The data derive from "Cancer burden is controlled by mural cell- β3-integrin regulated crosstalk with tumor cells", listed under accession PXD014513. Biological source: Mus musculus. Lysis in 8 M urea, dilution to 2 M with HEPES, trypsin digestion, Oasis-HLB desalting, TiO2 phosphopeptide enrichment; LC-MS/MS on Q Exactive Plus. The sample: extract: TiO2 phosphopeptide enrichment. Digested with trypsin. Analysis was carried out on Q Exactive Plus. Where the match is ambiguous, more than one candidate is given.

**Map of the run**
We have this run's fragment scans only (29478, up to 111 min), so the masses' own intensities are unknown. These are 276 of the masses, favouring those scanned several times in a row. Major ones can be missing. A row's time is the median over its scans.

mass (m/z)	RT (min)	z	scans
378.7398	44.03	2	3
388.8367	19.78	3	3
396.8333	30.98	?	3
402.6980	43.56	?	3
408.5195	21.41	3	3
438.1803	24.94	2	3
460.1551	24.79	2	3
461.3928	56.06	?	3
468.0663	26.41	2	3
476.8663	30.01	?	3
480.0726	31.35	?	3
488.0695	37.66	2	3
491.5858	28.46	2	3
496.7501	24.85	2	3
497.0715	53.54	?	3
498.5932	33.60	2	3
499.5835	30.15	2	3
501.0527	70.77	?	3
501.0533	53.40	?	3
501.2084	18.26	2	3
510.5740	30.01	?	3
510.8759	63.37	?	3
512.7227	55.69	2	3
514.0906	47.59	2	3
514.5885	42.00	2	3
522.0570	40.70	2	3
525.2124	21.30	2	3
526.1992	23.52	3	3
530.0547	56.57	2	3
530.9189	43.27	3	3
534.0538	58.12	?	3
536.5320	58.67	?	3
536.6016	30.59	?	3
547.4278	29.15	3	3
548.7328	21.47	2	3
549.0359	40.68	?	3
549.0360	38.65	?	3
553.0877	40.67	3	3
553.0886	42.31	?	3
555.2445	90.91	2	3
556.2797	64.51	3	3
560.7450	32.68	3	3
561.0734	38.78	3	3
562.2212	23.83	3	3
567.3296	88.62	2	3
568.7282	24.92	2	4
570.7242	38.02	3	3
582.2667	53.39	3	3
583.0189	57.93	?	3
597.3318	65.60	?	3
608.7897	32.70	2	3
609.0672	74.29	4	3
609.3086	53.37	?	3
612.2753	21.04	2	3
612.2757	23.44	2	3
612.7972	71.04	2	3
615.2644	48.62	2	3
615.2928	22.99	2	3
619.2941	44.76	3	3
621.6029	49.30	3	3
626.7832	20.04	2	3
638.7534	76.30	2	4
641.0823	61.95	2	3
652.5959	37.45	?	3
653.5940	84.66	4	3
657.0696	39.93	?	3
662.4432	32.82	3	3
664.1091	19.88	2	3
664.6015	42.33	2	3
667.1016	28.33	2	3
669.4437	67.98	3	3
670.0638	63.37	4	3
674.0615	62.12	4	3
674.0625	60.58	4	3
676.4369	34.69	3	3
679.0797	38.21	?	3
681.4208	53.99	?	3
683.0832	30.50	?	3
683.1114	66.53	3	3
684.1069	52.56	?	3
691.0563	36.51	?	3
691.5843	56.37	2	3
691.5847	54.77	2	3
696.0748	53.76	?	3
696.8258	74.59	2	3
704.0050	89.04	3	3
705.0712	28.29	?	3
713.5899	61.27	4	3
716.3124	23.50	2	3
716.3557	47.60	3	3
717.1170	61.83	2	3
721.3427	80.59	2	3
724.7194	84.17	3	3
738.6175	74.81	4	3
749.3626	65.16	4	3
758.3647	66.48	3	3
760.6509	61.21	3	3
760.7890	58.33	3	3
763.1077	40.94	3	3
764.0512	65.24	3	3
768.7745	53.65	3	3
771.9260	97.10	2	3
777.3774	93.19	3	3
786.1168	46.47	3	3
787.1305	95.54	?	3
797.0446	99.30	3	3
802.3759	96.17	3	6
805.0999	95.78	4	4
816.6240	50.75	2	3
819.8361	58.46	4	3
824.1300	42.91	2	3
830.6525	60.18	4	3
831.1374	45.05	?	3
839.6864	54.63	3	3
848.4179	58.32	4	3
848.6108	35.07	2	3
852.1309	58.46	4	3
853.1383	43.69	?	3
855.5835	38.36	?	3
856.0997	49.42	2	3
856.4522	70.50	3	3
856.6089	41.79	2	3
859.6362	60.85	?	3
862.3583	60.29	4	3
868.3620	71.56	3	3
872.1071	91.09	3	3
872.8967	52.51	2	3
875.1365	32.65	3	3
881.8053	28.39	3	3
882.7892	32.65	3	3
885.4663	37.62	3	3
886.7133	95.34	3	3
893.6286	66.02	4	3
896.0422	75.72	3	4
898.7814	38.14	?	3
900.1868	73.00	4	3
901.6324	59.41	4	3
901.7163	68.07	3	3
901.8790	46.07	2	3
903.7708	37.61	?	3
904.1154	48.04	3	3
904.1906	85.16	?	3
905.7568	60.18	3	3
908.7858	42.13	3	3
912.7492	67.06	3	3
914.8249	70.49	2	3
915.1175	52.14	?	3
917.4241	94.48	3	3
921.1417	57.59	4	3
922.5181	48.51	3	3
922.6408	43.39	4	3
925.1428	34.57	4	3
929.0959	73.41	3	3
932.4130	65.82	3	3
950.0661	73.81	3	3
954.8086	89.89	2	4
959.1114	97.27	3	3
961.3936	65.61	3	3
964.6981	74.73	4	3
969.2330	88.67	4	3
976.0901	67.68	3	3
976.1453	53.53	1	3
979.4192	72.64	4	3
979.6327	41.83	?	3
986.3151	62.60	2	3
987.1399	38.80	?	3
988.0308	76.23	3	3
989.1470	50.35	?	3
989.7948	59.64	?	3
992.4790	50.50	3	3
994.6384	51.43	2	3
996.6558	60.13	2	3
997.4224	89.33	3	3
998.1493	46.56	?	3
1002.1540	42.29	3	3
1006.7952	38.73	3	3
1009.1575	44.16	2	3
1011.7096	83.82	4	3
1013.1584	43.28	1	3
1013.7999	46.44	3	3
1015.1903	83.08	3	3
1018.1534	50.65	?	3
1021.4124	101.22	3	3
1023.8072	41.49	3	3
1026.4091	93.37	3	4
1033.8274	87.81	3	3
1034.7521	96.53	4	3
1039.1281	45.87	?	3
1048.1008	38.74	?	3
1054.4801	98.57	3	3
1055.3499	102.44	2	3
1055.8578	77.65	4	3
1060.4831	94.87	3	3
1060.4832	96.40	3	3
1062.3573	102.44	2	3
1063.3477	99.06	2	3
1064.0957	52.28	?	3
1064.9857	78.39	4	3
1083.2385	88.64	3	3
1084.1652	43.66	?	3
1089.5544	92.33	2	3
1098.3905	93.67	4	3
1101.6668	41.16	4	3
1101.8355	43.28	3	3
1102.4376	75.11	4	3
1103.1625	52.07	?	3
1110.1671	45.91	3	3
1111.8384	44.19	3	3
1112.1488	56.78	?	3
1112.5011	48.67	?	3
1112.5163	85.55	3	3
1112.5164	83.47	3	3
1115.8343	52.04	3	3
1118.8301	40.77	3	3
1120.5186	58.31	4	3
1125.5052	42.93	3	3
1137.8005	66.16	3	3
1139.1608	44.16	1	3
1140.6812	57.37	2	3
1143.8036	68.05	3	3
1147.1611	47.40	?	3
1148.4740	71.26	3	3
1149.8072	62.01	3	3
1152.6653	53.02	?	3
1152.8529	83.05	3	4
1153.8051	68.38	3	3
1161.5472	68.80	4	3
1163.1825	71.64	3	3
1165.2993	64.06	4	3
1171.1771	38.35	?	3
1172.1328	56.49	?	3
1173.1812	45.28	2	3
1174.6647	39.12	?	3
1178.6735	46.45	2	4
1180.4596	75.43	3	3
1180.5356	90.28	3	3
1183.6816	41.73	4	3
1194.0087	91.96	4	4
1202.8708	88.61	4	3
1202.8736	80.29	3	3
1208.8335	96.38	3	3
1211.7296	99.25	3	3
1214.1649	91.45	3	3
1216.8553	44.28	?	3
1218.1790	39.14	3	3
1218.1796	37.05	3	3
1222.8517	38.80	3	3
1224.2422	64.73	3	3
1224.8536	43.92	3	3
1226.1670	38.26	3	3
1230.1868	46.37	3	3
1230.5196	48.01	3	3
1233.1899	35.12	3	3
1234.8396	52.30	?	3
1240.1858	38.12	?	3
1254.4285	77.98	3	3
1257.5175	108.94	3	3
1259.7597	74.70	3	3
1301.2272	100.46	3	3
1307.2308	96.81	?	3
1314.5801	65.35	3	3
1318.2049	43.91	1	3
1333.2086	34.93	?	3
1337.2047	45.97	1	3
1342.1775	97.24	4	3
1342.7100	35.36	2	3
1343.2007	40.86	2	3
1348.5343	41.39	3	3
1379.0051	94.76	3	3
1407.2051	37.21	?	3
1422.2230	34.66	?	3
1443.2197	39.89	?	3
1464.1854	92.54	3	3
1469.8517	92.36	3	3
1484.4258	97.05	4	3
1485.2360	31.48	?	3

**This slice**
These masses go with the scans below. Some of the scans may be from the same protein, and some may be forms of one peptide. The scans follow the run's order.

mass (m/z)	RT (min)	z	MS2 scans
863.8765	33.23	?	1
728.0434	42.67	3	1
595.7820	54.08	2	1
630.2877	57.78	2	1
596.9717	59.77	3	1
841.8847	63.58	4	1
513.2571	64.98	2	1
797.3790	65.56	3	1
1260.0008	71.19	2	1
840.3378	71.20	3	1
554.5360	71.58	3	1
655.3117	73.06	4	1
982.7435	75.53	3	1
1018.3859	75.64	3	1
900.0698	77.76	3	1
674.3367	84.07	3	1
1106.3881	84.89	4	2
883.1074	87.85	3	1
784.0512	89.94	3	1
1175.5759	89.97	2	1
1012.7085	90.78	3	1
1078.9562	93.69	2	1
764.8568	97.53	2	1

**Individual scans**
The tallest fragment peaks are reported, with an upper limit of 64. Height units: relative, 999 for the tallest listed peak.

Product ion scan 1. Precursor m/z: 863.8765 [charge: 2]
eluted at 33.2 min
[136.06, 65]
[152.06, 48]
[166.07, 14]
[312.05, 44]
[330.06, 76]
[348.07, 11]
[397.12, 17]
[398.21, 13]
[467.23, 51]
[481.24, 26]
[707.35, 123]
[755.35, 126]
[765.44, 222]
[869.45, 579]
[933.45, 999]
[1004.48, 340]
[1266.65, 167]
Interpretation: NTT(+79.97)PTGAAPPAGM(+15.99)TSTR
Estimated probability: 80%
Protein: Microtubule-associated protein 4 (Map4, P27546), if the peptide is right
Ions assigned:
397.12  b3
467.23  y9++
707.35  y15-H3PO4++
869.45  y9-CH4SO
933.45  y9
1004.48  y10
1266.65  y14-CH4SO

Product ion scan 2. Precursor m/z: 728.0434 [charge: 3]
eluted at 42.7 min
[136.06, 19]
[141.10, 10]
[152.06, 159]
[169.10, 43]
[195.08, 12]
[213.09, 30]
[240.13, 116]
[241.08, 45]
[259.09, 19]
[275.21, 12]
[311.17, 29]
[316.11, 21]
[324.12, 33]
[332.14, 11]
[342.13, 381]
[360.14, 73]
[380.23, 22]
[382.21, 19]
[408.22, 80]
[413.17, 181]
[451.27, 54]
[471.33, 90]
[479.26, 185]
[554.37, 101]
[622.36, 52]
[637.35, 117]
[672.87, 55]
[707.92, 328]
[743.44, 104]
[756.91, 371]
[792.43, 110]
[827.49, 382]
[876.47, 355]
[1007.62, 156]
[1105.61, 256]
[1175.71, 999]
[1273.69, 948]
Interpretation: (+42.01)-SETAPAAPAAPAPVEKT(+79.97)PVKK
Estimated probability: 99%
Protein: Histone H1.3 (H1-3, P43277)
Ions assigned:
141.10  internal-AP-CO
169.10  internal-AP
240.13  internal-APA
241.08  b2-H2O
259.09  b2
275.21  y2
311.17  internal-APAA
332.14  a3
342.13  b3-H2O
360.14  b3
382.21  y6-NH3++
408.22  internal-PAAPA
413.17  b4-H2O
471.33  y4
479.26  internal-PAAPAA
554.37  y5-H3PO4
622.36  internal-PAPVEK
637.35  y11++
672.87  y12++
707.92  y14-H3PO4++
743.44  y15-H3PO4++
756.91  y14++
792.43  y15++
827.49  y17-H3PO4++
876.47  y17++
1007.62  y9-H3PO4
1105.61  y9
1175.71  y11-H3PO4
1273.69  y11

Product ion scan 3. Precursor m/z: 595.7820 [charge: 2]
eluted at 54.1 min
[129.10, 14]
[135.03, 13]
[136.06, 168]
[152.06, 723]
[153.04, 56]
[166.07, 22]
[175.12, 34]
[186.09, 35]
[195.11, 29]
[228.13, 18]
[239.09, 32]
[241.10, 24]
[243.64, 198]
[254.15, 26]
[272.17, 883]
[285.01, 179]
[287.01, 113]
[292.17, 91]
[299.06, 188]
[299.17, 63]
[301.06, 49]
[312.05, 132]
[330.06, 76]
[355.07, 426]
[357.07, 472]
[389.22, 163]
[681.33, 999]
Interpretation: AGGLLGAS(+79.97)PDPR
Estimated probability: 90%
Protein: Decreased expression in renal and prostate cancer protein (Derpc, P0CG14)
Ions assigned:
175.12  y1
186.09  b3
228.13  internal-GGL
272.17  y2
299.17  b4
681.33  y7-H3PO4

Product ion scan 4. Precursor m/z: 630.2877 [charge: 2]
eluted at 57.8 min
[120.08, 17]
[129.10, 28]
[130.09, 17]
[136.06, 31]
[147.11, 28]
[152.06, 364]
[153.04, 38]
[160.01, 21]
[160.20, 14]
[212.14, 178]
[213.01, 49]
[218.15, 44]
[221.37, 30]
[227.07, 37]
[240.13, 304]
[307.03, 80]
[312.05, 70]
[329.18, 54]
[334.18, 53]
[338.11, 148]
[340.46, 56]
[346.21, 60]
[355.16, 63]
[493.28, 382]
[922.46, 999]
Interpretation: S(+79.97)GIDNTVFQAK
Estimated probability: 99%
Protein: Nuclear pore complex protein Nup153 (Nup153, E9Q3G8)
Ions assigned:
120.08  immonium F
129.10  y1-H2O
130.09  y1-NH3
147.11  y1
218.15  y2
240.13  b3-H3PO4
329.18  y3-NH3
338.11  b3
346.21  y3
355.16  b4-H3PO4
493.28  y4
922.46  y8

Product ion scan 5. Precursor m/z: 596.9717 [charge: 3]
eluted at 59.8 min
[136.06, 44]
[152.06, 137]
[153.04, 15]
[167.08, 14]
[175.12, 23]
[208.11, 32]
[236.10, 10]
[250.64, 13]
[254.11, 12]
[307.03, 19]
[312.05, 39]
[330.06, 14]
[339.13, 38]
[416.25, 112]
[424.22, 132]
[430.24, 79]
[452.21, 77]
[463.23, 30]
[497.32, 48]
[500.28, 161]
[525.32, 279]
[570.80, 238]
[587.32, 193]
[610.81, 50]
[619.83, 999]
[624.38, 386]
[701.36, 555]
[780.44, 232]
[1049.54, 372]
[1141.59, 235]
Interpretation: RIPSAVSS(+79.97)PLNSPLDR
Estimated probability: 70%
Alternative assignments: RIPSAVS(+79.97)SPLNSPLDR (15%)
Protein: Nuclear pore complex protein Nup153 (Nup153, E9Q3G8)
Ions assigned (top candidate):
175.12  y1
250.64  y4++
497.32  a5
500.28  y4
525.32  b5
587.32  y5
624.38  b6
701.36  y6
780.44  b8-H3PO4

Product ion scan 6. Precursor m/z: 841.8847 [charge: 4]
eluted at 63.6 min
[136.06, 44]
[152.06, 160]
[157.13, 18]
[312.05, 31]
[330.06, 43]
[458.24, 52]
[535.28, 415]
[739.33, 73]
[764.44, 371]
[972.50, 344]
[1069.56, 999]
Interpretation: ALETMAEQTTDVVHS(+79.97)PSTDTTPGPDTEAALAK
Estimated probability: 30%
Alternative assignments: ALETMAEQTTDVVHSPS(+79.97)TDTTPGPDTEAALAK (5%); ALETMAEQTTDVVHSPSTDTT(+79.97)PGPDTEAALAK (5%)
Protein: Microtubule-associated protein 4 (Map4, P27546), if the peptide is right
Ions assigned (top candidate):
157.13  a2
458.24  y9++
535.28  y11++
972.50  y10
1069.56  y11

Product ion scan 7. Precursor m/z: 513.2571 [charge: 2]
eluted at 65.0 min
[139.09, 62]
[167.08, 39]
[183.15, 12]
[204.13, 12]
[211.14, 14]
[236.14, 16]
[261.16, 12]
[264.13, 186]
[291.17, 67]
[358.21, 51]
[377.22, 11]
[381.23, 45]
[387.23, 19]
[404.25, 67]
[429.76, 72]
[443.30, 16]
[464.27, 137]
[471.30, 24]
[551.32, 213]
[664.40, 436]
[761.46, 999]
Interpretation: S(+79.97)PPIFLSGK
Estimated probability: 99%
Protein: General transcription factor II-I (Gtf2i, Q3UHU8)
Ions assigned:
167.08  b2-H3PO4
183.15  internal-PI-CO
204.13  y2
211.14  internal-PI
261.16  internal-IF
264.13  b3-H3PO4
291.17  y3
358.21  internal-PIF
377.22  b4-H3PO4
381.23  y7++
404.25  y4
429.76  y8++
464.27  prec-H3PO4++
471.30  internal-PIFL
551.32  y5
664.40  y6
761.46  y7

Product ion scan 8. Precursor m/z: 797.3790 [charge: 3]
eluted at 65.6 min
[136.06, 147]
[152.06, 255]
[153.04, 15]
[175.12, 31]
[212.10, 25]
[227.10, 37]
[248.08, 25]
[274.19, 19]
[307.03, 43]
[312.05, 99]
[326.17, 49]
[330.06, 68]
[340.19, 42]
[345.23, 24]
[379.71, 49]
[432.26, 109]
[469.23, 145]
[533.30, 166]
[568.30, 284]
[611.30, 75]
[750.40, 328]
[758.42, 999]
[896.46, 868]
Interpretation: VPEIEVTVEGPNNSS(+79.97)PQTSAVR
Estimated probability: 70%
Alternative assignments: VPEIEVTVEGPNNS(+79.97)SPQTSAVR (10%); VPEIEVT(+79.97)VEGPNNSSPQTSAVR (5%)
Protein: General transcription factor II-I (Gtf2i, Q3UHU8)
Ions assigned (top candidate):
175.12  y1
212.10  internal-PN
227.10  internal-PE
274.19  y2
326.17  b3
340.19  internal-PEI
345.23  y3
379.71  y7++
432.26  y4
469.23  internal-PEIE
533.30  y5
568.30  b5
750.40  b7-H2O
758.42  y7

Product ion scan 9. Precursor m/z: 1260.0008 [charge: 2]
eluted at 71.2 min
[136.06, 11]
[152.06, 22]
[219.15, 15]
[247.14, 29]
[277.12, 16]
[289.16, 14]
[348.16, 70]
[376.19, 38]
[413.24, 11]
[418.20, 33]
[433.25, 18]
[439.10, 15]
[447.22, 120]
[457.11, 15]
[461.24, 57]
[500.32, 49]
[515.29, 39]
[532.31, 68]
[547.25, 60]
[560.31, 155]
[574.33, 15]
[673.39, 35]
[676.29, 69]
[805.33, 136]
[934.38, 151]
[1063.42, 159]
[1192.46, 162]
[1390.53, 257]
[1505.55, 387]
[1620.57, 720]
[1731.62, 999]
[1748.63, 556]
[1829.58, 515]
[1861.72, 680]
Interpretation: VFEALIQDDS(+79.97)EEEEEEEENR
Estimated probability: 99%
Protein: ATP-binding cassette sub-family F member 1 (Abcf1, Q6P542)
Ions assigned:
219.15  a2
247.14  b2
277.12  internal-FE
289.16  y2
348.16  internal-FEA
376.19  b3
418.20  y3
447.22  b4
461.24  internal-FEAL
532.31  a5
547.25  y4
560.31  b5
673.39  b6
676.29  y5
805.33  y6
934.38  y7
1063.42  y8
1192.46  y9
1390.53  y11-H3PO4
1505.55  y12-H3PO4
1620.57  y13-H3PO4
1748.63  y14-H3PO4
1829.58  y14-NH3
1861.72  y15-H3PO4

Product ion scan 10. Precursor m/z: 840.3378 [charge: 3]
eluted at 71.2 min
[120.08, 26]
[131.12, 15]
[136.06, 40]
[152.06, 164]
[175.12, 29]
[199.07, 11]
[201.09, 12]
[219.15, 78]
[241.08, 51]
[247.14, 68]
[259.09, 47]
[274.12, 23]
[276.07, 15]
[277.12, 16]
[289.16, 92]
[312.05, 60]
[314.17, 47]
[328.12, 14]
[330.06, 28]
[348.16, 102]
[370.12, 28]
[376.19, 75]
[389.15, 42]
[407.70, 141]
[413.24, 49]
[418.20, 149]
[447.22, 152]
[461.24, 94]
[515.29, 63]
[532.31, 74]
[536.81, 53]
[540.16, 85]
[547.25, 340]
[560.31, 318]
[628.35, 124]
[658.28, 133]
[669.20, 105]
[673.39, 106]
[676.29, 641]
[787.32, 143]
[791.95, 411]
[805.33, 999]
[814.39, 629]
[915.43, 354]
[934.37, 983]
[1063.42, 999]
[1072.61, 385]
The same neutral mass as scan 9, in a different charge state and at about the same time. Shared peaks include scan 9's b6, y2, y3, y4, y5, y6, y7 and y8.
Interpretation: VFEALIQDDS(+79.97)EEEEEEEENR
Estimated probability: 99%
Protein: ATP-binding cassette sub-family F member 1 (Abcf1, Q6P542)
Ions assigned:
120.08  immonium F
175.12  y1
201.09  internal-EA
219.15  a2
241.08  internal-EE-H2O
247.14  b2
259.09  internal-EE
277.12  internal-FE
289.16  y2
314.17  internal-EAL
348.16  internal-FEA
376.19  b3
418.20  y3
447.22  b4
461.24  internal-FEAL
532.31  a5
547.25  y4
560.31  b5
658.28  y5-H2O
673.39  b6
676.29  y5
787.32  y6-H2O
805.33  y6
934.37  y7
1063.42  y8

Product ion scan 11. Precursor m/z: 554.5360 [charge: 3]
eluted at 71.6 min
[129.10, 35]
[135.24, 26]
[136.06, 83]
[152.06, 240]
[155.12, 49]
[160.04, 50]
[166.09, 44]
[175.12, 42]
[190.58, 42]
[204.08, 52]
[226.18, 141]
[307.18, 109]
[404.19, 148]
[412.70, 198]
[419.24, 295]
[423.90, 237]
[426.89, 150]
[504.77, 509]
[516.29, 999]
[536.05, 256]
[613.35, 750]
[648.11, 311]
Interpretation: unknown

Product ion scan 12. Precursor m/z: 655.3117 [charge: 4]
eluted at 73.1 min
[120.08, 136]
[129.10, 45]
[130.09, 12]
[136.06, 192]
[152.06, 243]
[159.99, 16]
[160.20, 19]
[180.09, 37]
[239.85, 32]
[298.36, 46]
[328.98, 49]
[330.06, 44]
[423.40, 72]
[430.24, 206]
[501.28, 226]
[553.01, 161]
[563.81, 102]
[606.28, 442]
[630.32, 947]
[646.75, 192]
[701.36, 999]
Interpretation: SNSAPLIHGLSDSS(+79.97)PVFQAEAPSAR
Estimated probability: 20%
Alternative assignments: S(+79.97)NSAPLIHGLSDSSPVFQAEAPSAR (15%); SNS(+79.97)APLIHGLSDSSPVFQAEAPSAR (10%); SNSAPLIHGLSDS(+79.97)SPVFQAEAPSAR (5%)
Protein: P2R1A-PPP2R2A-interacting phosphatase regulator 1 (Pabir1, Q9DB52), if the peptide is right
Ions assigned (top candidate):
120.08  immonium F
430.24  y4
501.28  y5
630.32  y6
701.36  y7

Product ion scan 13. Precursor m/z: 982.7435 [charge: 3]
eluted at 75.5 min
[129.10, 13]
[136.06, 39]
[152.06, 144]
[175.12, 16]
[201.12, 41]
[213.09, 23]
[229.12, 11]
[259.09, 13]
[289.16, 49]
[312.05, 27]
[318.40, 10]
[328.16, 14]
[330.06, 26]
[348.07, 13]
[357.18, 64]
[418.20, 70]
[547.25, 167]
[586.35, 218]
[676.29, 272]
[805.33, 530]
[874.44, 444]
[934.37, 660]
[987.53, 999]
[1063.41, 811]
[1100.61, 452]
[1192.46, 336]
Against scan 10, this peptide measures about 427.22 Da heavier. The peaks in common include that scan's y1, y2, y3, y4, y5, y6, y7 and y8. Shifted by that mass: scan 10's b4 to 874.44 (b9 here), b5 to 987.53 (b10 here), b6 to 1100.61 (b11 here).
Interpretation: AKGGNVFEALIQDDS(+79.97)EEEEEEEENR
Estimated probability: 99%
Protein: ATP-binding cassette sub-family F member 1 (Abcf1, Q6P542)
Ions assigned:
175.12  y1
259.09  internal-EE
289.16  y2
357.18  internal-IQD
418.20  y3
547.25  y4
676.29  y5
805.33  y6
874.44  b9
934.37  y7
987.53  b10
1063.41  y8
1100.61  b11
1192.46  y9

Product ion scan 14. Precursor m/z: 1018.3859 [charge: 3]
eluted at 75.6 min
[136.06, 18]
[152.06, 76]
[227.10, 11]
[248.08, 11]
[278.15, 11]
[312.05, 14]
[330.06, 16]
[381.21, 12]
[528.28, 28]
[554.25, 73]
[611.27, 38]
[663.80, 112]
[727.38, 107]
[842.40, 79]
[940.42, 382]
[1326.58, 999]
Interpretation: QDEDS(+79.97)DSEMGPPTEEPEEEDGAAFSFK
Estimated probability: 30%
Alternative assignments: QDEDSDS(+79.97)EMGPPTEEPEEEDGAAFSFK (30%)
Protein: Matrix-remodeling-associated protein 7 (Mxra7, Q9CZH7), if the peptide is right
Ions assigned (top candidate):
227.10  internal-EP
381.21  y3
528.28  y4
554.25  internal-PPTEE
663.80  y12++
727.38  y7
842.40  y8
940.42  y17++
1326.58  y12

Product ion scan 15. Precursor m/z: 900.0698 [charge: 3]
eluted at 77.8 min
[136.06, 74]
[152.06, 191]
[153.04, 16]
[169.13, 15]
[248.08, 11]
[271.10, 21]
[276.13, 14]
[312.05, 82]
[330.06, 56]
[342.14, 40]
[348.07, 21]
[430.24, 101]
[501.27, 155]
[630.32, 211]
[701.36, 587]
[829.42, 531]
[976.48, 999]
Interpretation: SNS(+79.97)APLIHGLSDSS(+79.97)PVFQAEAPSAR
Estimated probability: 25%
Alternative assignments: S(+79.97)NSAPLIHGLSDSS(+79.97)PVFQAEAPSAR (20%); SNSAPLIHGLS(+79.97)DSS(+79.97)PVFQAEAPSAR (10%); SNSAPLIHGLSDS(+79.97)S(+79.97)PVFQAEAPSAR (10%)
Protein: P2R1A-PPP2R2A-interacting phosphatase regulator 1 (Pabir1, Q9DB52), if the peptide is right
Ions assigned (top candidate):
271.10  b3-H3PO4
276.13  internal-FQ
342.14  b4-H3PO4
430.24  y4
501.27  y5
630.32  y6
701.36  y7
829.42  y8
976.48  y9

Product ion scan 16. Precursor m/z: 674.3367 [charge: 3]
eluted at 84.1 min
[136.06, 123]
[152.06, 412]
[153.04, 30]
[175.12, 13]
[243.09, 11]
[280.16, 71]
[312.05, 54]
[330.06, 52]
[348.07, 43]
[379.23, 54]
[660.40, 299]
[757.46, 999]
Interpretation: S(+79.97)PLTILQDDNSPGTLTLR
Estimated probability: 50%
Alternative assignments: SPLTILQDDNS(+79.97)PGTLTLR (10%)
Protein: Cell division cycle-associated protein 3 (Cdca3, Q99M54), if the peptide is right
Ions assigned (top candidate):
175.12  y1
280.16  b3-H3PO4
379.23  y7++
660.40  y6
757.46  y7

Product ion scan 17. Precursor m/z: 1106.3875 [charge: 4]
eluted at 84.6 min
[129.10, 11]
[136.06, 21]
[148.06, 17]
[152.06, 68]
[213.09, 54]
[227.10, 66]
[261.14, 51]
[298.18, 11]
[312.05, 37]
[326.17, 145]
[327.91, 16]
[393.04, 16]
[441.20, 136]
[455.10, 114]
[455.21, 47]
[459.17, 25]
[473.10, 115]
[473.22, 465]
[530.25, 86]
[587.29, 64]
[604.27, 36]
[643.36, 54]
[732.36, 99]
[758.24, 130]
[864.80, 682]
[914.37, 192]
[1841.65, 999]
Interpretation: no confident match

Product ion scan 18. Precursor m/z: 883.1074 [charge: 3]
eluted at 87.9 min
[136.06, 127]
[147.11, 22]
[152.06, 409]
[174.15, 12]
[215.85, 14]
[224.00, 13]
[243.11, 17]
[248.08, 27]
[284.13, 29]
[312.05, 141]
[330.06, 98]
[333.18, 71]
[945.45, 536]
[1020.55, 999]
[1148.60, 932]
Interpretation: KPS(+79.97)PTPGSLPGEGTLQSLTC(+57.02)LIGEK
Estimated probability: 35%
Alternative assignments: KPSPT(+79.97)PGSLPGEGTLQSLTC(+57.02)LIGEK (20%); KPSPTPGS(+79.97)LPGEGTLQSLTC(+57.02)LIGEK (5%)
Protein: Activated CDC42 kinase 1 (Tnk2, O54967), if the peptide is right
Ions assigned (top candidate):
147.11  y1
284.13  internal-PGE
333.18  y3
945.45  b9
1020.55  y9
1148.60  y10

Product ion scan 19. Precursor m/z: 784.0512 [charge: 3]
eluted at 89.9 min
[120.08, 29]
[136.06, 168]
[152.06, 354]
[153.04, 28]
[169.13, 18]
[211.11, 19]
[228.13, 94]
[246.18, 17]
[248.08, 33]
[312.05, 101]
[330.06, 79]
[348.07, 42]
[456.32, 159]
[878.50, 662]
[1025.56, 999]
Interpretation: VQMTSLGSTGS(+79.97)PVFTFSSPIVK
Estimated probability: 35%
Alternative assignments: VQMTS(+79.97)LGSTGSPVFTFSSPIVK (5%); VQMTSLGS(+79.97)TGSPVFTFSSPIVK (5%)
Protein: Nuclear pore complex protein Nup153 (Nup153, E9Q3G8), if the peptide is right
Ions assigned (top candidate):
120.08  immonium F
211.11  b2-NH3
228.13  b2
246.18  y2
456.32  y4
878.50  y8
1025.56  y9

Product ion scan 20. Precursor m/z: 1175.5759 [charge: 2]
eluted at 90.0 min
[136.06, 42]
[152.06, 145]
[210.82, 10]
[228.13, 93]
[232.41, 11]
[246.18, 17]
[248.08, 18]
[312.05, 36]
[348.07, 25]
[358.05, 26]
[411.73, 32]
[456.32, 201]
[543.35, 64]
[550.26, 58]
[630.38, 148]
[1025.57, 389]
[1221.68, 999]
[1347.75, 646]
Interpretation: VQMTSLGSTGS(+79.97)PVFTFSSPIVK
Estimated probability: 65%
Alternative assignments: VQMTSLGS(+79.97)TGSPVFTFSSPIVK (10%); VQMTS(+79.97)LGSTGSPVFTFSSPIVK (5%); VQMTSLGST(+79.97)GSPVFTFSSPIVK (5%)
Protein: Nuclear pore complex protein Nup153 (Nup153, E9Q3G8)
Ions assigned (top candidate):
228.13  b2
246.18  y2
456.32  y4
543.35  y5
630.38  y6
1025.57  y9
1221.68  y11
1347.75  y13-H3PO4

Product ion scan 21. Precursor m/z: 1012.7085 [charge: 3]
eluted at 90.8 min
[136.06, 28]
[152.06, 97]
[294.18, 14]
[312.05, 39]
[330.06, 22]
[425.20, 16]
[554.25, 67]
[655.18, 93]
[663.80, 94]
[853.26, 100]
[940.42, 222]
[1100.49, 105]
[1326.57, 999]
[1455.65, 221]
Interpretation: (-17.03)-QDEDS(+79.97)DSEMGPPTEEPEEEDGAAFSFK
Estimated probability: 45%
Alternative assignments: (-17.03)-QDEDSDS(+79.97)EMGPPTEEPEEEDGAAFSFK (15%)
Protein: Matrix-remodeling-associated protein 7 (Mxra7, Q9CZH7), if the peptide is right
Ions assigned (top candidate):
294.18  y2
425.20  internal-PPTE
554.25  internal-PPTEE
655.18  b6-H3PO4
663.80  y12++
940.42  y17++
1100.49  y10
1326.57  y12
1455.65  y13

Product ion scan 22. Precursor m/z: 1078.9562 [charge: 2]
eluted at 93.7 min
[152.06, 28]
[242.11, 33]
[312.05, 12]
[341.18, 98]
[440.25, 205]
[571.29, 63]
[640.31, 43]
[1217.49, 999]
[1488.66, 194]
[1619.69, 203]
Interpretation: (+42.01)-AQVVMSALPAEDEES(+79.97)SESR
Estimated probability: 30%
Alternative assignments: (+42.01)-AQVVMSALPAEDEESS(+79.97)ESR (30%); (+42.01)-AQVVMSALPAEDEESSES(+79.97)R (30%)
Protein: General transcription factor II-I (Gtf2i, Q3UHU8)
Ions assigned (top candidate):
242.11  b2
341.18  b3
440.25  b4
571.29  b5
640.31  b6-H2O
1217.49  y11-H3PO4
1488.66  y14-H3PO4
1619.69  y15-H3PO4

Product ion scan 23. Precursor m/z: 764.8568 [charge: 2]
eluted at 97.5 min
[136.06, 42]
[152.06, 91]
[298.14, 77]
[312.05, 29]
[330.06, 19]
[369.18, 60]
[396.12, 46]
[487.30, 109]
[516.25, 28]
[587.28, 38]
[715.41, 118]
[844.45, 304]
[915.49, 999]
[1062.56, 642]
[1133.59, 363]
Interpretation: S(+79.97)LDAFAEEVGAALR
Estimated probability: 90%
Protein: 18S rRNA aminocarboxypropyltransferase (Tsr3, Q5HZH2)
Ions assigned:
298.14  b3-H3PO4
369.18  b4-H3PO4
396.12  b3
487.30  y5
516.25  b5-H3PO4
587.28  b6-H3PO4
715.41  y7
844.45  y8
915.49  y9
1062.56  y10
1133.59  y11

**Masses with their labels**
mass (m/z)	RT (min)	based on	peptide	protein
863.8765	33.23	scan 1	NTT(+79.97)PTGAAPPAGM(+15.99)TSTR (uncertain)	Map4, if the peptide is right
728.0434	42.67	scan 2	(+42.01)-SETAPAAPAAPAPVEKT(+79.97)PVKK	H1-3
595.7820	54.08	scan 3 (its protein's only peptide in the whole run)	AGGLLGAS(+79.97)PDPR	Derpc (rests on one peptide)
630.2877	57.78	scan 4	S(+79.97)GIDNTVFQAK	Nup153
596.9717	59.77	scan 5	RIPSAVSS(+79.97)PLNSPLDR (site uncertain)	Nup153
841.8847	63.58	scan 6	ALETMAEQTTDVVHS(+79.97)PSTDTTPGPDTEAALAK (only a guess)	Map4, if the peptide is right
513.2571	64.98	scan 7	S(+79.97)PPIFLSGK	Gtf2i
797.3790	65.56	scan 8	VPEIEVTVEGPNNSS(+79.97)PQTSAVR (site uncertain)	Gtf2i
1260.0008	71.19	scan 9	VFEALIQDDS(+79.97)EEEEEEEENR	Abcf1
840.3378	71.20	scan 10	VFEALIQDDS(+79.97)EEEEEEEENR	Abcf1
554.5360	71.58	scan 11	unknown	-
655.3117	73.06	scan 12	SNSAPLIHGLSDSS(+79.97)PVFQAEAPSAR (only a guess)	Pabir1, if the peptide is right
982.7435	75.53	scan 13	AKGGNVFEALIQDDS(+79.97)EEEEEEEENR	Abcf1
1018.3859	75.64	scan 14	QDEDS(+79.97)DSEMGPPTEEPEEEDGAAFSFK (only a guess)	Mxra7, if the peptide is right
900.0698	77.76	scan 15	SNS(+79.97)APLIHGLSDSS(+79.97)PVFQAEAPSAR (only a guess)	Pabir1, if the peptide is right
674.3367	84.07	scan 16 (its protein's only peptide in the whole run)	S(+79.97)PLTILQDDNSPGTLTLR (only a guess)	Cdca3, if the peptide is right (rests on one peptide)
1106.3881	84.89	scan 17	unknown	-
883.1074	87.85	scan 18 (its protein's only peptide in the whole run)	KPS(+79.97)PTPGSLPGEGTLQSLTC(+57.02)LIGEK (only a guess)	Tnk2, if the peptide is right (rests on one peptide)
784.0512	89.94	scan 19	VQMTSLGSTGS(+79.97)PVFTFSSPIVK (only a guess)	Nup153, if the peptide is right
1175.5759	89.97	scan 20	VQMTSLGSTGS(+79.97)PVFTFSSPIVK (site uncertain)	Nup153
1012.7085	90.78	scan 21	(-17.03)-QDEDS(+79.97)DSEMGPPTEEPEEEDGAAFSFK (only a guess)	Mxra7, if the peptide is right
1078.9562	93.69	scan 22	(+42.01)-AQVVMSALPAEDEES(+79.97)SESR (site uncertain)	Gtf2i
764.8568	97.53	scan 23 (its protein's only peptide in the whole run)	S(+79.97)LDAFAEEVGAALR	Tsr3 (rests on one peptide)

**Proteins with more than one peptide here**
- Scans 4, 5 and 20: 3 peptides of Nuclear pore complex protein Nup153 (Nup153, E9Q3G8). These scans cover residues 328-354 and 510-531 of its 1462 residues. Scan 19 may belong here too.
- Scans 7, 8 and 22: 3 peptides of General transcription factor II-I (Gtf2i, Q3UHU8). These scans cover residues 2-20, 641-662 and 783-791 of its 962 residues.
- Scans 9, 10 and 13: 2 peptides of ATP-binding cassette sub-family F member 1 (Abcf1, Q6P542). These scans cover residues 124-148 of its 837 residues.